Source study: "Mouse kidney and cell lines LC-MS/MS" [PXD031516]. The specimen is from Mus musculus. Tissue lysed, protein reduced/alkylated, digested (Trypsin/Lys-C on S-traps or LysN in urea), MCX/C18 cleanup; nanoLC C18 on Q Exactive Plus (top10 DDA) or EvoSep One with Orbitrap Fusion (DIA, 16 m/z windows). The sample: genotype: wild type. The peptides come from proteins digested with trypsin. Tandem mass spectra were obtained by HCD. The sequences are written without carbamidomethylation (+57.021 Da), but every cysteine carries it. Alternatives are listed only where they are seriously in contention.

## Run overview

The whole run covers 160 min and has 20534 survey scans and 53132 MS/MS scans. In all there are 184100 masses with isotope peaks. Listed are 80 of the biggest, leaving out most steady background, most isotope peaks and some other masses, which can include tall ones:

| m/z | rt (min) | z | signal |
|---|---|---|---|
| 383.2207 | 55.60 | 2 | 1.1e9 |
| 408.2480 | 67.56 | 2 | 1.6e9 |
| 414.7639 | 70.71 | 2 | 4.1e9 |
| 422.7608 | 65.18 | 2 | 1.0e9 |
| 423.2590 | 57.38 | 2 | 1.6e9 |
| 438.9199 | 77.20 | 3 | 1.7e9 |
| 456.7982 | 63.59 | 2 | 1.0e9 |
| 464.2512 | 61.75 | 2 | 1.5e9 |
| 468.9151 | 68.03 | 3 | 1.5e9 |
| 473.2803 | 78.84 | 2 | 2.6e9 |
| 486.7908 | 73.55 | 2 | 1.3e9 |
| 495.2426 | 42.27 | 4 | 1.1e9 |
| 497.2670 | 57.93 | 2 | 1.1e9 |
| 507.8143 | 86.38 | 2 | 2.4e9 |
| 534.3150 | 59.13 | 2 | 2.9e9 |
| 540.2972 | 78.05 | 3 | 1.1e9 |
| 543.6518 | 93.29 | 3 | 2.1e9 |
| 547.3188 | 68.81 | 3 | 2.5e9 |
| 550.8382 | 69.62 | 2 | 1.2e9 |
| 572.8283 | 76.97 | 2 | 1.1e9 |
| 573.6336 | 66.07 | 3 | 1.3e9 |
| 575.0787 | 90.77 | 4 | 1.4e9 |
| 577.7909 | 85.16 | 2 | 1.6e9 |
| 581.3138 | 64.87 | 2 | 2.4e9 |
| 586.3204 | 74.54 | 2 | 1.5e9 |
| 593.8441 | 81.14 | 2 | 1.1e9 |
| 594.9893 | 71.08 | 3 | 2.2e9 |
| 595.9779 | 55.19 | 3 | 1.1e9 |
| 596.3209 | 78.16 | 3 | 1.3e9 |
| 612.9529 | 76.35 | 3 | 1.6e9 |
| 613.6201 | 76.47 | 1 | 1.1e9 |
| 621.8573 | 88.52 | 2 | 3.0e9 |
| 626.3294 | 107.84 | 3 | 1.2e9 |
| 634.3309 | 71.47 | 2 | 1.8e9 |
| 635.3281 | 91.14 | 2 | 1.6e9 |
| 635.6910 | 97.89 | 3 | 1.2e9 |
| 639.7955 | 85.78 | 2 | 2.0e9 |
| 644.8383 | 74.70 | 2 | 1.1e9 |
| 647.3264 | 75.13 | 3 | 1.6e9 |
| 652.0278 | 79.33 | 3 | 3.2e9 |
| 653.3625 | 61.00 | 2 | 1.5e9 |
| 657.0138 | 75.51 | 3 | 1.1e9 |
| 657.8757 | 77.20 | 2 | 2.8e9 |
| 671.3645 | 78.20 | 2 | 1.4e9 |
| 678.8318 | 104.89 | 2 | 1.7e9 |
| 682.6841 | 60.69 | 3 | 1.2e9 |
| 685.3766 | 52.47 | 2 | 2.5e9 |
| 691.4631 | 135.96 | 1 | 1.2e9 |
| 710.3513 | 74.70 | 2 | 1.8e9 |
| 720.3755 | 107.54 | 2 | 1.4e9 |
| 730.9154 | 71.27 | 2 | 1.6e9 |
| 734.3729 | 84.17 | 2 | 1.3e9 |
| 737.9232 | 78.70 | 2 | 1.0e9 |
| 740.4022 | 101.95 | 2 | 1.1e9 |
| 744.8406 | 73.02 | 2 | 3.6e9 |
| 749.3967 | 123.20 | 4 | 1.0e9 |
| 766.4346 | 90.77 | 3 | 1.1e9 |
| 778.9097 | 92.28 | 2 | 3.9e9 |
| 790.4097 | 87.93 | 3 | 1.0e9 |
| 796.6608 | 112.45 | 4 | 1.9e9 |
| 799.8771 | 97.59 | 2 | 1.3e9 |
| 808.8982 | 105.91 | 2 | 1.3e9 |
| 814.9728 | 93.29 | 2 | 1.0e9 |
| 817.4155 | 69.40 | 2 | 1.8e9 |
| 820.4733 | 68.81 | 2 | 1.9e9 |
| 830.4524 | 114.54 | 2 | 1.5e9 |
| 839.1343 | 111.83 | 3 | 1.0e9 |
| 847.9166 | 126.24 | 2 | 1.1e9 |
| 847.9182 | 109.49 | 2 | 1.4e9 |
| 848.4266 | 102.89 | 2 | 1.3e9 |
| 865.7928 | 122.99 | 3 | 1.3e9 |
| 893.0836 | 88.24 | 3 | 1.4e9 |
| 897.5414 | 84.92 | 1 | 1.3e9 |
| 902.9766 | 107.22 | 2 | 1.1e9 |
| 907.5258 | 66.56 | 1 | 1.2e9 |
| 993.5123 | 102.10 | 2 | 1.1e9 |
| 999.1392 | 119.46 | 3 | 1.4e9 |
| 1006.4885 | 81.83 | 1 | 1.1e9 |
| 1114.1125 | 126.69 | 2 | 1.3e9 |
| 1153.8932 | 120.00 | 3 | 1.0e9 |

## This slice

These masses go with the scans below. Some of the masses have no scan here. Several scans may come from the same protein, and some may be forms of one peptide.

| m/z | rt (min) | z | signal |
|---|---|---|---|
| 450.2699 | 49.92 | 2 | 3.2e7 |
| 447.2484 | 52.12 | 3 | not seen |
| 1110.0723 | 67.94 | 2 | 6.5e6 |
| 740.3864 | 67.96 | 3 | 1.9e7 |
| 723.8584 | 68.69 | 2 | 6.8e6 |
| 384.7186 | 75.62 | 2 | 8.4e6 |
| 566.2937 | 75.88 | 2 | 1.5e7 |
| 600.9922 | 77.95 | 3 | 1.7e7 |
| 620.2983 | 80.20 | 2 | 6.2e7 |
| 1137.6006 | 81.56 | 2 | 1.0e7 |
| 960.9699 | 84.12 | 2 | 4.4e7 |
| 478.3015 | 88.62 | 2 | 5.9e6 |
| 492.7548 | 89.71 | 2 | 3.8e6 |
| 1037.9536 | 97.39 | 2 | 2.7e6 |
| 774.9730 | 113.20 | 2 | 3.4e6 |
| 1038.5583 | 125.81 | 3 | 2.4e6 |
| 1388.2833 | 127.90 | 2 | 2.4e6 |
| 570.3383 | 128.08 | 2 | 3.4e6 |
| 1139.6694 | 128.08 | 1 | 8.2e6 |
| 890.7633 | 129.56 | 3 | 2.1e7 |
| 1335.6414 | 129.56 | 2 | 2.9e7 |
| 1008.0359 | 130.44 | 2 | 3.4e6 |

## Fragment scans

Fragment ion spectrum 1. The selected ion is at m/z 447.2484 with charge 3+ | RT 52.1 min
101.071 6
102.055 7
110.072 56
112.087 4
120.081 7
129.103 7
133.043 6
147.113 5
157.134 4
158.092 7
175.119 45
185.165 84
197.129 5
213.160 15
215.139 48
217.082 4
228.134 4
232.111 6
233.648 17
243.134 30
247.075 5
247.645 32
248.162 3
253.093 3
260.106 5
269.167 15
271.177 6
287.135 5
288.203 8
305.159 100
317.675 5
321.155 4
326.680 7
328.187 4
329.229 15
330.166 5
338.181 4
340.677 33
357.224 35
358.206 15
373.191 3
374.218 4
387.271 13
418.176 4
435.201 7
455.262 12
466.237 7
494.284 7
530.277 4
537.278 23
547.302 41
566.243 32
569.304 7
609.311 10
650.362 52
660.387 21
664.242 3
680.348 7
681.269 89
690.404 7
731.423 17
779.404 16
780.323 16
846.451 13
Call: RSLHDALCVIR [toss-up]; RSIHDALCVIR [toss-up]
The I/L forms fit the peaks equally well.
Explained peaks for the first candidate: b5++ at 305.159, int VI-CO at 185.165, Imm-H at 110.072, y1 at 175.119, y4 at 547.302, b3 at 357.224, b6++ at 340.677, b4++ at 247.645, y5 at 660.387, y6 at 731.423, int VI at 213.160, a3 at 329.229, y7 at 846.451, y3 at 387.271, b5 at 609.311, y2 at 288.203, b6 at 680.348, b4 at 494.284, y1-NH3 at 158.092, Imm-C(cam) at 133.043, y2-NH3 at 271.177, int CV-CO at 232.111, int CV at 260.106, int SLH at 338.181, y4-NH3 at 530.277, Imm-R-NH3 at 112.087, int HD at 253.093, int LCV at 373.191

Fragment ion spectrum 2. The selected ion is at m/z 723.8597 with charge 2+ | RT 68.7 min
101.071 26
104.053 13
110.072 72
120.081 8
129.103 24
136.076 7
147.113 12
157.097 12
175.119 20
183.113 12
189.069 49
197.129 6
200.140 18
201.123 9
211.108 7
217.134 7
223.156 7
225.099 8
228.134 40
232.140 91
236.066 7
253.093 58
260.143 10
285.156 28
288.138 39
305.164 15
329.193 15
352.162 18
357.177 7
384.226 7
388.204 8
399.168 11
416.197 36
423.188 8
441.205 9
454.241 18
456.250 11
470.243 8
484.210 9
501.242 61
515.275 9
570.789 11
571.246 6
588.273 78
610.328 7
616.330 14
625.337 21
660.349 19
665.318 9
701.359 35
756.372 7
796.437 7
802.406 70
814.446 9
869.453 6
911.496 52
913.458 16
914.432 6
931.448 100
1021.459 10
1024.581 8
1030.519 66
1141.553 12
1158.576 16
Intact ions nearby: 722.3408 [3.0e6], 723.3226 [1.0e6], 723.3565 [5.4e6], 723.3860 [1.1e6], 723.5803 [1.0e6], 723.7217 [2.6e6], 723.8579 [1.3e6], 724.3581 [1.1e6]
Call: MGVQVETISPGDGR at M+1 [near certain]
Explained peaks: y9 at 931.448, y2 at 232.140, y6 at 588.273, y8 at 802.406, y10 at 1030.519, y5 at 501.242, b2 at 189.069, int VQ at 228.134, b3 at 288.138, b4 at 416.197, y7 at 701.359, int GVQ at 285.156, Imm-Q at 101.071, int GV-CO at 129.103, y1 at 175.119, int VQ-CO at 200.140, y11 at 1158.576, Imm-M at 104.053, y11-NH3 at 1141.553, int IS-H2O at 183.113, int GV at 157.097, b4-NH3 at 399.168, y11-H2O++ at 570.789, a3 at 260.143, y5-NH3 at 484.210, int IS at 201.123, a4 at 388.204, int GVQV at 384.226, int QVE at 357.177, y6-NH3 at 571.246

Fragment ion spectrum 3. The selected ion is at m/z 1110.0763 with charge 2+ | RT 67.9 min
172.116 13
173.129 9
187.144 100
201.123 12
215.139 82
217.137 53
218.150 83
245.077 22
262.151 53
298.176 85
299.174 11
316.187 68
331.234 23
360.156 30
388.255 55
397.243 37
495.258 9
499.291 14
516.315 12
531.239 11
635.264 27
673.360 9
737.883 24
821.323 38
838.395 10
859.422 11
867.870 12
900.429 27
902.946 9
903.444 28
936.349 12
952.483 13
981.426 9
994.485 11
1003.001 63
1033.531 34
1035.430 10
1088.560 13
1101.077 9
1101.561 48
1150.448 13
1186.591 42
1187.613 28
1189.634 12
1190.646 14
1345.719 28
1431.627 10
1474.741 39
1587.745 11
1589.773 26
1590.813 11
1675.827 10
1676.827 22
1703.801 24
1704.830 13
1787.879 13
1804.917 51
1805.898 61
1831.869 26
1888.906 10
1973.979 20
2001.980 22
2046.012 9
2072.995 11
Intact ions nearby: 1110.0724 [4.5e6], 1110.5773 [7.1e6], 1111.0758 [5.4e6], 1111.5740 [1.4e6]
Call: TITVSQDEGVRPSTTMQGLAK [near certain]
Explained peaks: a2 at 187.144, b3-H2O at 298.176, y2 at 218.150, b2 at 215.139, b3 at 316.187, y19++ at 1003.001, y4 at 388.255, y17 at 1804.917, precursor-NH3++ at 1101.561, b11 at 1186.591, y14 at 1474.741, b4-H2O at 397.243, y10 at 1033.531, y13 at 1345.719, y15 at 1589.773, b17 at 1831.869, y14++ at 737.883, b16 at 1703.801, y3 at 331.234, int DE at 245.077, b19 at 2001.980, a19 at 1973.979, y5-NH3 at 499.291, y11 iso1 at 1190.646, y17-NH3 at 1787.879, y18++ at 952.483, y11 at 1189.634, y5 at 516.315, y2-NH3 at 201.123, y19-NH3++ at 994.485, y16++ at 859.422, b20 at 2072.995, b18 at 1888.906, a16 at 1675.827, precursor-H2O++ at 1101.077, y17++ at 902.946, y13++ at 673.360

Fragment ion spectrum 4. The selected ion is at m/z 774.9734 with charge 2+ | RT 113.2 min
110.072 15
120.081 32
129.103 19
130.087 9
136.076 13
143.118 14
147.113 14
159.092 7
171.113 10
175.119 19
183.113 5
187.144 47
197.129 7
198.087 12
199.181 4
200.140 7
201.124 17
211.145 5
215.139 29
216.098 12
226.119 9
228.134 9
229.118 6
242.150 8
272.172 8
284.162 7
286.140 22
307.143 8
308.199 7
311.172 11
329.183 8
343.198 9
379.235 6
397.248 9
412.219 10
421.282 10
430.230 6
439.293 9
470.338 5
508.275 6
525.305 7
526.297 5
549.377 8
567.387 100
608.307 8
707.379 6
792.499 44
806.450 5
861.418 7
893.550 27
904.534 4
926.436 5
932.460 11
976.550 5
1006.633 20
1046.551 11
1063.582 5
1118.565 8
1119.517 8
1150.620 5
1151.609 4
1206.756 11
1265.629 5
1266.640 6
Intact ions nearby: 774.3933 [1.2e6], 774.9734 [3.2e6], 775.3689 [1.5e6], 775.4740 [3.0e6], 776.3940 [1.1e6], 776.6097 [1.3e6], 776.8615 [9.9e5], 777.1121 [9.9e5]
Call: TLQSLLTPQPPLLK [near certain]
Explained peaks: y5 at 567.387, a2 at 187.144, y7 at 792.499, b2 at 215.139, y8 at 893.550, y9 at 1006.633, y1-H2O at 129.103, int SL at 201.124, y1 at 147.113, int QS-H2O at 198.087, int QS at 216.098, int LQS-H2O at 311.172, y11 at 1206.756, int PPLL at 421.282, b4-H2O at 412.219, y1-NH3 at 130.087, int PQ at 226.119, b3 at 343.198, int LQ at 242.150, int LQS at 329.183, b5-H2O at 525.305, b2-H2O at 197.129, int PPL at 308.199, b4 at 430.230, y4 at 470.338, int PL at 211.145, int SL-H2O at 183.113

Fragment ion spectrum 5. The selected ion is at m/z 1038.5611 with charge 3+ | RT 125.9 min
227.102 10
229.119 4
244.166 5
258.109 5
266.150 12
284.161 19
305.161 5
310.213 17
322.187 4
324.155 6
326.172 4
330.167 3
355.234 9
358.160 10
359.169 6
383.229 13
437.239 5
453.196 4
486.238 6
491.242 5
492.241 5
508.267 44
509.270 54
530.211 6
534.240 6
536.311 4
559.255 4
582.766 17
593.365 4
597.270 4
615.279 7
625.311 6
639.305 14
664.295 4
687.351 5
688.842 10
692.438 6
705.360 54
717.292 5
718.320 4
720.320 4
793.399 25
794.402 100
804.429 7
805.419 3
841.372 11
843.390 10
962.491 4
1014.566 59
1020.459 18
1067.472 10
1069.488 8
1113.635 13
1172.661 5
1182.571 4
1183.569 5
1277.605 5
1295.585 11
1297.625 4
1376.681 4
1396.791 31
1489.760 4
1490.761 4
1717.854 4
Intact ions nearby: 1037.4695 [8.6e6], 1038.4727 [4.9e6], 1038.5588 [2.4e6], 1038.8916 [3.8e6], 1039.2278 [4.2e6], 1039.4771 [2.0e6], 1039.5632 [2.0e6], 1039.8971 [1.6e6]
Call: DIPMEKEPEPEPIVLPSVVPLVPTGTMAK [very likely]
Explained peaks: y10 at 1014.566, y7 at 705.360, y14 at 1396.791, int PSV at 284.161, int PIV at 310.213, y11 at 1113.635, int PSVV at 383.229, int PSV-H2O at 266.150, b11 at 1295.585, b7 at 843.390, b9 at 1069.488, y8 at 804.429, int PMEKE at 615.279, int PEP at 324.155, int PMEK at 486.238, y7-H2O at 687.351, int PEPI at 437.239, int PTGTMA at 559.255, int PEPIV at 536.311, int EPEP at 453.196, b3 at 326.172, b2 at 229.119, int PSVVPL at 593.365

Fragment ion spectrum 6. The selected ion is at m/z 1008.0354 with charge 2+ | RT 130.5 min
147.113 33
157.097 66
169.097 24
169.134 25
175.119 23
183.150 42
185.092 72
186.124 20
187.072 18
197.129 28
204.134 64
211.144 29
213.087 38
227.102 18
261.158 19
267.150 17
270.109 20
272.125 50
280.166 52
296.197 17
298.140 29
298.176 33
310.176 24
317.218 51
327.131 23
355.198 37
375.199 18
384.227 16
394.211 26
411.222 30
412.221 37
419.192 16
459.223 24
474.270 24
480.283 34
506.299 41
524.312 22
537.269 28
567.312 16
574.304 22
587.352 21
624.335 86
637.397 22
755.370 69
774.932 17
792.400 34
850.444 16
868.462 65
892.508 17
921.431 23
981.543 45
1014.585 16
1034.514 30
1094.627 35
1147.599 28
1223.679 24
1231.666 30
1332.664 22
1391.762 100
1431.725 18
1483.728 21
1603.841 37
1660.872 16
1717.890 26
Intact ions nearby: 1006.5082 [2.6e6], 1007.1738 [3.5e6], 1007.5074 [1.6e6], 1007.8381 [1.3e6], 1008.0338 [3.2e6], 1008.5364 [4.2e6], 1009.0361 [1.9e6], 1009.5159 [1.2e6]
Call: none found

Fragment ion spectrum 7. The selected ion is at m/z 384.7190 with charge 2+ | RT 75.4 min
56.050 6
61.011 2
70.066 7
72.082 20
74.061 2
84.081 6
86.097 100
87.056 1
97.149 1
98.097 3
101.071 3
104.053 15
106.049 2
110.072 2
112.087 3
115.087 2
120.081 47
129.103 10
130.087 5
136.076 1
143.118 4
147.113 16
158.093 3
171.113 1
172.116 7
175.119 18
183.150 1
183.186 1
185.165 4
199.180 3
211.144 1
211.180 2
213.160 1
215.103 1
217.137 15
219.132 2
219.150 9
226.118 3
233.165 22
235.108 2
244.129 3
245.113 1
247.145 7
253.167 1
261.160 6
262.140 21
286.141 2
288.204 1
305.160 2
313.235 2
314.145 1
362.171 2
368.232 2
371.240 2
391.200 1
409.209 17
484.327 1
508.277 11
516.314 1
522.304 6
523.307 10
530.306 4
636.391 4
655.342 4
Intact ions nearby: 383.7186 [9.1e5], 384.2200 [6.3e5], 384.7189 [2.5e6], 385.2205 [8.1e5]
Call: DVPPVNK [very likely]
Explained peaks: Imm-V at 72.082, b4 at 409.209, y1 at 147.113, b5 at 508.277, y1-H2O at 129.103, Imm-P at 70.066, Imm-K-NH3 at 84.081, y2 at 261.160, y1-NH3 at 130.087, y2-NH3 at 244.129, b2 at 215.103, b4-H2O at 391.200, Imm-N at 87.056

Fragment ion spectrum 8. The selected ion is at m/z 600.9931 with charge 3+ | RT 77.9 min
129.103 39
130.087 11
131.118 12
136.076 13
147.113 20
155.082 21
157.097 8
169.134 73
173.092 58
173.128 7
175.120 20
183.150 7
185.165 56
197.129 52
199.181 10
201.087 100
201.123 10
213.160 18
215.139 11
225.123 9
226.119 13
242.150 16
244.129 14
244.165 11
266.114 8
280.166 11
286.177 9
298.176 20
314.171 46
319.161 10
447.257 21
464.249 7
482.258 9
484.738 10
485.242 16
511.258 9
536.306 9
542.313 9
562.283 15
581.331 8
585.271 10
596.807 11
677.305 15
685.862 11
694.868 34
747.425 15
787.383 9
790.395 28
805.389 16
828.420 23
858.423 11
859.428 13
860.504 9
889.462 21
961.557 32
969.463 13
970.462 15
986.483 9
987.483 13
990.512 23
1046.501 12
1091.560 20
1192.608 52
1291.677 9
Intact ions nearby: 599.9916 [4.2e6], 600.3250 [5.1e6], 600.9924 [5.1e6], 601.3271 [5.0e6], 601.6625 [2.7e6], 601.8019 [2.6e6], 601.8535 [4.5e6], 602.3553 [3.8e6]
Call: AEIVPVTTTVLDDKGDK [near certain]
Explained peaks: b2 at 201.087, int VP-CO at 169.134, a2 at 173.092, int IV-CO at 185.165, int VP at 197.129, y11 at 1192.608, b3 at 314.171, y1-H2O at 129.103, y13++ at 694.868, y7 at 790.395, y9 at 990.512, y8 at 889.462, y4 at 447.257, y10 at 1091.560, int PVT at 298.176, y1 at 147.113, int IV at 213.160, y6 at 677.305, y5 at 562.283, y2-H2O at 244.129, y13-H2O++ at 685.862, int PVT-H2O at 280.166, y11++ at 596.807, y1-NH3 at 130.087, int VT at 201.123, y3 at 319.161, a3 at 286.177, y12 at 1291.677, int VT-CO at 173.128

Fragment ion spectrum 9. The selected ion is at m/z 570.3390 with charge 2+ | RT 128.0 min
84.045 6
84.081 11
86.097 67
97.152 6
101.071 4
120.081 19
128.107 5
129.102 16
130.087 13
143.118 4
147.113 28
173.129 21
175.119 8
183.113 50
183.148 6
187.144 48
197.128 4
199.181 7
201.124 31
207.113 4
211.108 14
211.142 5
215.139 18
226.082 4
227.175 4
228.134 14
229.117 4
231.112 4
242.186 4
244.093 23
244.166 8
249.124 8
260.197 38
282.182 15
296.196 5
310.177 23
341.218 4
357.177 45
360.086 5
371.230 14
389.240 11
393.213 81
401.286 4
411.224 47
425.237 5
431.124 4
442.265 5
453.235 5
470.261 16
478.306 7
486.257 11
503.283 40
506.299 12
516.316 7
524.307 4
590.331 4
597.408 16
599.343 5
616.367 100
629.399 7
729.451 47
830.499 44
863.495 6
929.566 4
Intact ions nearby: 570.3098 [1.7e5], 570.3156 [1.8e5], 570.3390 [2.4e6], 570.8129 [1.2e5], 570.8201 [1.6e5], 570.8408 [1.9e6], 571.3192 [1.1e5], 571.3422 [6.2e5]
Call: (pyro)-QVVTLLNELK [near certain]
Explained peaks: y5 at 616.367, b4-H2O at 393.213, Imm-L/I at 86.097, a2 at 183.113, int TL-CO at 187.144, y6 at 729.451, b4 at 411.224, int LNE at 357.177, y7 at 830.499, y4 at 503.283, y2 at 260.197, int VT at 201.124, y1 at 147.113, b3 at 310.177, int NE at 244.093, int VT-CO at 173.129, int TL at 215.139, y1-H2O at 129.102, int LLNE at 470.261, a3 at 282.182, int LN at 228.134, y3-H2O at 371.230, b2 at 211.108, y1-NH3 at 130.087, b5-H2O at 506.299, y4-NH3 at 486.257, Imm-K-NH3 at 84.081, y3 at 389.240, int LL-CO at 199.181, a1 at 84.045, y5-NH3 at 599.343, int TLLN at 442.265, int TL-H2O at 197.128, int LL at 227.175, b5 at 524.307, Imm-Q at 101.071, y8 at 929.566, int LLN at 341.218, y2-H2O at 242.186, int NE-H2O at 226.082

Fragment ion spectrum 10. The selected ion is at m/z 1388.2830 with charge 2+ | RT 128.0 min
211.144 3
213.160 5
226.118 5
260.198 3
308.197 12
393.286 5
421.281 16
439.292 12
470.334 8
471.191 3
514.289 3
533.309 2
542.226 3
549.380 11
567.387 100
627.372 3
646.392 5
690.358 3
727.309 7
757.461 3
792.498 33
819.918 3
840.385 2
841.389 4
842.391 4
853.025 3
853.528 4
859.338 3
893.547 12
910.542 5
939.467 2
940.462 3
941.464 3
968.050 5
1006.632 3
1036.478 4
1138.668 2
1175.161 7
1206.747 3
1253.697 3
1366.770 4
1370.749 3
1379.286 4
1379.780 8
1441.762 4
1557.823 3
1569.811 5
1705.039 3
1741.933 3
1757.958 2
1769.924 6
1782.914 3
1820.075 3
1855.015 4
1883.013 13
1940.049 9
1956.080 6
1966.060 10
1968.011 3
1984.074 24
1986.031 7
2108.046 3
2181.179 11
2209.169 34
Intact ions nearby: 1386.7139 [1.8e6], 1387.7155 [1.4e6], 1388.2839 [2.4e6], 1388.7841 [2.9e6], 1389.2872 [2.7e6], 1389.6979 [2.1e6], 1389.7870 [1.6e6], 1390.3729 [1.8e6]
Relative to scan 4, the neutral mass is about 1226.62 Da heavier. Shared peaks include scan 4's y4, y5, y7, y8, y9 and y11. Shifted by that mass: scan 4's b2 to 1441.762 (b13 here), b3 to 1569.811 (b14 here).
Call: VLVDSLVDDDRTLQSLLTPQPPLLK [near certain]
Explained peaks: y5 at 567.387, b20 at 2209.169, y7 at 792.498, b18 at 1984.074, int PPLL at 421.281, b17 at 1883.013, int PPL at 308.197, y8 at 893.547, a20 at 2181.179, b18-H2O at 1966.060, precursor-H2O++ iso1 at 1379.780, y4 at 470.334, y21++ at 1175.161, b16 at 1769.924, int PQPPLL at 646.392, b14 at 1569.811, b2 at 213.160, int PQ at 226.118, y16++ at 910.542, y17++ at 968.050, a17 at 1855.015, precursor-H2O++ at 1379.286, b13 at 1441.762, y15++ iso1 at 853.528, y9 at 1006.632, y11 at 1206.747, b15-H2O++ at 819.918, y15 at 1705.039, y2 at 260.198, int PL at 211.144, y15++ at 853.025, b6 at 627.372, a16 at 1741.933, b5 at 514.289, y16 at 1820.075, int PQPPL at 533.309

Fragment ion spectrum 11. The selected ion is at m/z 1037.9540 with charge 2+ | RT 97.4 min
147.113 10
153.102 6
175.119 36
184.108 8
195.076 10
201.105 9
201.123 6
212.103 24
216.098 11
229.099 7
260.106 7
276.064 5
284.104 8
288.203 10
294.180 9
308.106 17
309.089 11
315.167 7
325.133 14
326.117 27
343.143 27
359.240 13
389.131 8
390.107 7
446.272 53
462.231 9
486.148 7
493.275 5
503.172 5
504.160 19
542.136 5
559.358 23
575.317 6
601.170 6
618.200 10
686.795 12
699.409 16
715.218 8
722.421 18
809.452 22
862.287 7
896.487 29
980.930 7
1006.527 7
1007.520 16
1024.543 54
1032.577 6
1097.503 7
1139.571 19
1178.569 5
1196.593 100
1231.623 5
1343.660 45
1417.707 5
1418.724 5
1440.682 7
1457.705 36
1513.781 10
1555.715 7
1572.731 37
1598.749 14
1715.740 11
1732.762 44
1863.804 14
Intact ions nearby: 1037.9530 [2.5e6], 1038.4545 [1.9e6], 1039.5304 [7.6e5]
Call: NPMCDNFGDQSSYISAIR [near certain]
Explained peaks: y11 at 1196.593, y9 at 1024.543, y4 at 446.272, y12 at 1343.660, y15 at 1732.762, y14 at 1572.731, y13 at 1457.705, y1 at 175.119, y8 at 896.487, b3-NH3 at 326.117, b3 at 343.143, b2 at 212.103, y5 at 559.358, y7 at 809.452, int PMCD at 504.160, y10 at 1139.571, y6 at 722.421, y9-NH3 at 1007.520, b3-H2O at 325.133, y16 at 1863.804, y3 at 359.240, y15-NH3 at 1715.740, int QS at 216.098, b2-NH3 at 195.076, b5 at 618.200, y2 at 288.203, int PM-CO at 201.105, int PMC at 389.131, a2 at 184.108, b6-NH3 at 715.218, y13-NH3 at 1440.682, y14-NH3 at 1555.715, int CDN at 390.107, y17++ at 980.930, b7-NH3 at 862.287, b4-NH3 at 486.148, y9-H2O at 1006.527, int PM at 229.099, int IS at 201.123, b5-NH3 at 601.170, b4 at 503.172, int CD at 276.064

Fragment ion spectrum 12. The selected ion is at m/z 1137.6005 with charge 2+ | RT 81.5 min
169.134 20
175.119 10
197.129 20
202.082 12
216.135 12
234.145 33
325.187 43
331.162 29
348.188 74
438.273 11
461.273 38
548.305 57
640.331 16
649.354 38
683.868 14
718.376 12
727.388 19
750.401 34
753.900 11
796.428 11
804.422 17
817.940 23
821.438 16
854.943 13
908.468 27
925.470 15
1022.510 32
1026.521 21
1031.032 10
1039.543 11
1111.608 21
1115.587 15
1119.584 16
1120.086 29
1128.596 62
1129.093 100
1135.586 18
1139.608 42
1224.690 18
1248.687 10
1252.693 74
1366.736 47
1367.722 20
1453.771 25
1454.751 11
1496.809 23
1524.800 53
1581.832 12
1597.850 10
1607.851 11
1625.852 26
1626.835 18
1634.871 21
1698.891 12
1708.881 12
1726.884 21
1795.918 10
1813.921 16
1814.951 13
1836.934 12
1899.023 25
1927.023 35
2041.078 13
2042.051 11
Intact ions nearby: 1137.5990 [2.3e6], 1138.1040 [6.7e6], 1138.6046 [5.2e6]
Call: PVQLSDRETLLNSATTSLNSK [near certain]
Explained peaks: precursor-NH3++ at 1129.093, b11 at 1252.693, y3 at 348.188, precursor-H2O++ at 1128.596, y5 at 548.305, b14 at 1524.800, b12 at 1366.736, b3 at 325.187, b10 at 1139.608, y6 at 649.354, y4 at 461.273, b18 at 1927.023, y7 at 750.401, y2 at 234.145, y10 at 1022.510, y3-NH3 at 331.162, y9 at 908.468, b15 at 1625.852, a18 at 1899.023, b13 at 1453.771, a14 at 1496.809, y15++ at 817.940, b16 at 1726.884, b9 at 1026.521, y15 at 1634.871, a10 at 1111.608, a2 at 169.134, b2 at 197.129, b13++ at 727.388, a11 at 1224.690, y11 at 1135.586, y8 at 821.438, b6 at 640.331, b17 at 1813.921, b8 at 925.470, b12++ at 683.868, b19 at 2041.078, b16-H2O++ at 854.943, y17 at 1836.934, int NS at 202.082, y2-H2O at 216.135, b16-H2O at 1708.881, b13-H2O++ at 718.376, b14-H2O++ at 753.900, b4 at 438.273, y19++ at 1039.543, b15-H2O at 1607.851, b7 at 796.428, b17-H2O at 1795.918, y12 at 1248.687, a15 at 1597.850, y19-NH3++ at 1031.032

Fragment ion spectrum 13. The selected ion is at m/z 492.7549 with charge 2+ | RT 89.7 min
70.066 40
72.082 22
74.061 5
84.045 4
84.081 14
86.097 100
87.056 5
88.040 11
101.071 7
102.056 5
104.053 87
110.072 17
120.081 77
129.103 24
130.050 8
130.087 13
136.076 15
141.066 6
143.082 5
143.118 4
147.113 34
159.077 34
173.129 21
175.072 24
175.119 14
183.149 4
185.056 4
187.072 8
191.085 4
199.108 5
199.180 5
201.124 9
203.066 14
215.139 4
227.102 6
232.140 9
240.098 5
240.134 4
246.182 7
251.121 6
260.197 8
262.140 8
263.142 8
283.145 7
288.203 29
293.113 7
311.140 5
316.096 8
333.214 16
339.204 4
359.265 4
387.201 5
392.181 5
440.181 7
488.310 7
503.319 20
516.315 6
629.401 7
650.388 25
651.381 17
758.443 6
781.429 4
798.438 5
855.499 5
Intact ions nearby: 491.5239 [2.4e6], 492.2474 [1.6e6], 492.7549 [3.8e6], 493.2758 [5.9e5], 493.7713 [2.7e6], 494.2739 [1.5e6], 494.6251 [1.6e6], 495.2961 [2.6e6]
Call: DAFYEVLK [near certain]
Explained peaks: Imm-L/I at 86.097, Imm-F at 120.081, y1 at 147.113, a2 at 159.077, y1-H2O at 129.103, Imm-V at 72.082, y5 at 651.381, Imm-Y at 136.076, Imm-K-NH3 at 84.081, y1-NH3 at 130.087, a1 at 88.040, b2 at 187.072, y2 at 260.197, int FYE at 440.181, y4 at 488.310, int YEV at 392.181, y6 at 798.438, Imm-E at 102.056, Imm-E-H2O at 84.045, y3 at 359.265

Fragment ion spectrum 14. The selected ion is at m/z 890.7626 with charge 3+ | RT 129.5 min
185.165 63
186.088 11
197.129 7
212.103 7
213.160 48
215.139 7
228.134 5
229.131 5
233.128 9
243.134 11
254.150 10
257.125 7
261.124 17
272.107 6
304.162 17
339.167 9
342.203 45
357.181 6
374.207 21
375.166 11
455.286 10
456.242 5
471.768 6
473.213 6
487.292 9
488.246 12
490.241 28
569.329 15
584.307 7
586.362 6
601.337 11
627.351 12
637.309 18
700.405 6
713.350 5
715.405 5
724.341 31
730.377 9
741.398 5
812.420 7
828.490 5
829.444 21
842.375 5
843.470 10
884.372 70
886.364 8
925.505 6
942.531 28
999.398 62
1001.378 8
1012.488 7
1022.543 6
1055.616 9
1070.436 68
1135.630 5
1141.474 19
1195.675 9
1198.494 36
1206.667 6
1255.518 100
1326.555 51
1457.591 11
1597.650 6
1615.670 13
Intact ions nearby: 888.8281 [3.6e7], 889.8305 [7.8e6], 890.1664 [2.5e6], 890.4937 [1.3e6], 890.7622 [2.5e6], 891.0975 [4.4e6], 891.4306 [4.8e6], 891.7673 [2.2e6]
Call: VIEINPYLLGTMAGGAADCSFWER [near certain]
Explained peaks: y11 at 1255.518, y6 at 884.372, y8 at 1070.436, a2 at 185.165, y7 at 999.398, y12 at 1326.555, b2 at 213.160, b3 at 342.203, y10 at 1198.494, y5 at 724.341, b8 at 942.531, y3 at 490.241, int PYL at 374.207, b7 at 829.444, y9 at 1141.474, y4 at 637.309, y2 at 304.162, int PY at 261.124, b5 at 569.329, y15 at 1615.670, y13 at 1457.591, int NPY at 375.166, int AGG at 186.088, int IE at 243.134, b4 at 455.286, b9 at 1055.616, int PY-CO at 233.128, b11-H2O at 1195.675, int PYLL at 487.292, int IE-CO at 215.139, int NP at 212.103, b7-NH3 at 812.420, int AGGA at 257.125, b8-NH3 at 925.505, y15-H2O at 1597.650, y3-NH3 at 473.213, int IN at 228.134

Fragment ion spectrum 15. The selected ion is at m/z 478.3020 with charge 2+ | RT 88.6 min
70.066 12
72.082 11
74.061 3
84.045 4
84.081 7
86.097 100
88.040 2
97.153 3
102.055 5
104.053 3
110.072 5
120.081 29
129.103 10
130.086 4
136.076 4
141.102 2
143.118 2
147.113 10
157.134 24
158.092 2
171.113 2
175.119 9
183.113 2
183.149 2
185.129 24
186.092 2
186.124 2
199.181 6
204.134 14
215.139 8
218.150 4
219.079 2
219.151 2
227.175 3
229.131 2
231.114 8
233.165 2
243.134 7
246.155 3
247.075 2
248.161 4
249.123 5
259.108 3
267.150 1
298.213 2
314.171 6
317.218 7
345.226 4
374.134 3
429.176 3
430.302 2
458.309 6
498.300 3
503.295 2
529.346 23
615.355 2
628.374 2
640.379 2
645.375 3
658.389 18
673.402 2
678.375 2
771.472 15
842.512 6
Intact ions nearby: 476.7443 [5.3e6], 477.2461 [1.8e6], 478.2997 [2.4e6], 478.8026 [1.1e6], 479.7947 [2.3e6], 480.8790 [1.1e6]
Call: LALEALVAR [near certain]
Explained peaks: Imm-L/I at 86.097, b2 at 185.129, a2 at 157.134, y5 at 529.346, y6 at 658.389, y7 at 771.472, Imm-V at 72.082, y1 at 175.119, int LE-CO at 215.139, int LE at 243.134, y4 at 458.309, int ALE at 314.171, y8 at 842.512, Imm-E at 102.055, y3 at 345.226, Imm-E-H2O at 84.045, y2 at 246.155, y1-NH3 at 158.092, b3 at 298.213, int VA-CO at 143.118, int VA at 171.113, y2-NH3 at 229.131, y6-H2O at 640.379

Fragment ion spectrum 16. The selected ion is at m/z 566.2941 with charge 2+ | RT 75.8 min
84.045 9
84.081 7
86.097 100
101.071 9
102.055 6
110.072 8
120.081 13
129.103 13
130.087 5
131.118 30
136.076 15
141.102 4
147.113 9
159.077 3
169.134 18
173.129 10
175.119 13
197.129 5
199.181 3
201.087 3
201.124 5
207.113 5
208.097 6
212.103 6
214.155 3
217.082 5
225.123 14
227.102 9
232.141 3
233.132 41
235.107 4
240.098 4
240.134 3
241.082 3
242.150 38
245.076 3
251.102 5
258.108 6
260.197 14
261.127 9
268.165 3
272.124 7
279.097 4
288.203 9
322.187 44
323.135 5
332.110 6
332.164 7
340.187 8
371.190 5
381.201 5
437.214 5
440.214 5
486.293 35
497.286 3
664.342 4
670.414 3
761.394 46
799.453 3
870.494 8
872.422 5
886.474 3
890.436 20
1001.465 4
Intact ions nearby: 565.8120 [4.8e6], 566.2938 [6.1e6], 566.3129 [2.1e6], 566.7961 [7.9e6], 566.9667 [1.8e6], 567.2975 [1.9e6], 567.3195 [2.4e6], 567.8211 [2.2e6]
Call: LQEPNLDFR [near certain]
Explained peaks: Imm-L/I at 86.097, y6 at 761.394, y2 at 322.187, b2 at 242.150, y7 at 890.436, b2-NH3 at 225.123, Imm-F at 120.081, y1 at 175.119, Imm-Q at 101.071, Imm-E-H2O at 84.045, int EP at 227.102, int QE at 258.108, Imm-E at 102.055, int PN at 212.103, y7-H2O at 872.422, y6++ at 381.201, b3 at 371.190, y3 at 437.214, int PNLD at 440.214, y8-NH3 at 1001.465, y5 at 664.342, int QE-H2O at 240.098, a2 at 214.155
Another precursor seems to contribute: M(ox)IAEAIPELK/2 at m/z 565.81, with y1 at 147.113, y2 at 260.197, b2 at 261.127, b3 at 332.164, y4 at 486.293, y6 at 670.414, y7 at 799.453, y8 at 870.494

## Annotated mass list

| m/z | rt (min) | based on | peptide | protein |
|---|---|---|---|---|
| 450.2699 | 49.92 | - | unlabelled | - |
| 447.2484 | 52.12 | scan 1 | RSLHDALCVIR (I or L uncertain) | Cct4 (or a close relative) |
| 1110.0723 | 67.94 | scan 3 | TITVSQDEGVRPSTTMQGLAK | Acaa1a (or a close relative) |
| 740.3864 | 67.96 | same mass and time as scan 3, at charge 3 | TITVSQDEGVRPSTTMQGLAK | Acaa1a (or a close relative) |
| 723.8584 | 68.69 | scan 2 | MGVQVETISPGDGR at M+1 | Fkbp1a |
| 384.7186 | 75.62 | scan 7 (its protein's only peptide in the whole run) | DVPPVNK | Frs2 (rests on one peptide) |
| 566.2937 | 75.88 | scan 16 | LQEPNLDFR | Nup205 |
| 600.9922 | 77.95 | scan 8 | AEIVPVTTTVLDDKGDK | Acaa1a |
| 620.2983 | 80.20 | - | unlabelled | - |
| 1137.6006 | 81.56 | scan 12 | PVQLSDRETLLNSATTSLNSK | Cct4 |
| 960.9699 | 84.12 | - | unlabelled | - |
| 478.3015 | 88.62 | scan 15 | LALEALVAR | Fam83g |
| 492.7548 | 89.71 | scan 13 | DAFYEVLK | Fam83g |
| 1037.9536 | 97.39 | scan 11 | NPMCDNFGDQSSYISAIR | Nxf1 |
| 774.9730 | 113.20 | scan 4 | TLQSLLTPQPPLLK | Nup205 |
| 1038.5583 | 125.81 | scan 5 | DIPMEKEPEPEPIVLPSVVPLVPTGTMAK | Fam83g |
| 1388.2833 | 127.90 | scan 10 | VLVDSLVDDDRTLQSLLTPQPPLLK | Nup205 |
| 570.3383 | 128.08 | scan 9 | (pyro)-QVVTLLNELK | Acaa1a (or a close relative) |
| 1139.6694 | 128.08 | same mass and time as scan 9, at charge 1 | (pyro)-QVVTLLNELK | Acaa1a (or a close relative) |
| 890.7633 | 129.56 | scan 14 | VIEINPYLLGTMAGGAADCSFWER | Psmb5 |
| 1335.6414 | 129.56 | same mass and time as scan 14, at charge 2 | VIEINPYLLGTMAGGAADCSFWER | Psmb5 |
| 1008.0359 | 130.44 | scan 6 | unlabelled | - |

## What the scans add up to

- Scans 1 and 12: 2 peptides of T-complex protein 1 subunit delta (Cct4, P80315). These scans cover residues 154-174 and 403-413 of its 539 residues. 1 of the peptides could also come from a close relative.
- Scans 3, 8 and 9: 3 peptides of 3-ketoacyl-CoA thiolase A, peroxisomal (Acaa1a, Q921H8). These scans cover residues 221-237, 239-259 and 386-395 of its 424 residues. 2 of the peptides could also come from a close relative.
- Scans 4, 10 and 16: 3 peptides of MKIAA0225 protein (Nup205, Q6ZQG1). These scans cover residues 1583-1607 and 1996-2004 of its 2067 residues.
- Scans 5, 13 and 15: 3 peptides of Protein FAM83G (Fam83g, Q5SWY7). These scans cover residues 33-41, 44-51 and 314-342 of its 812 residues.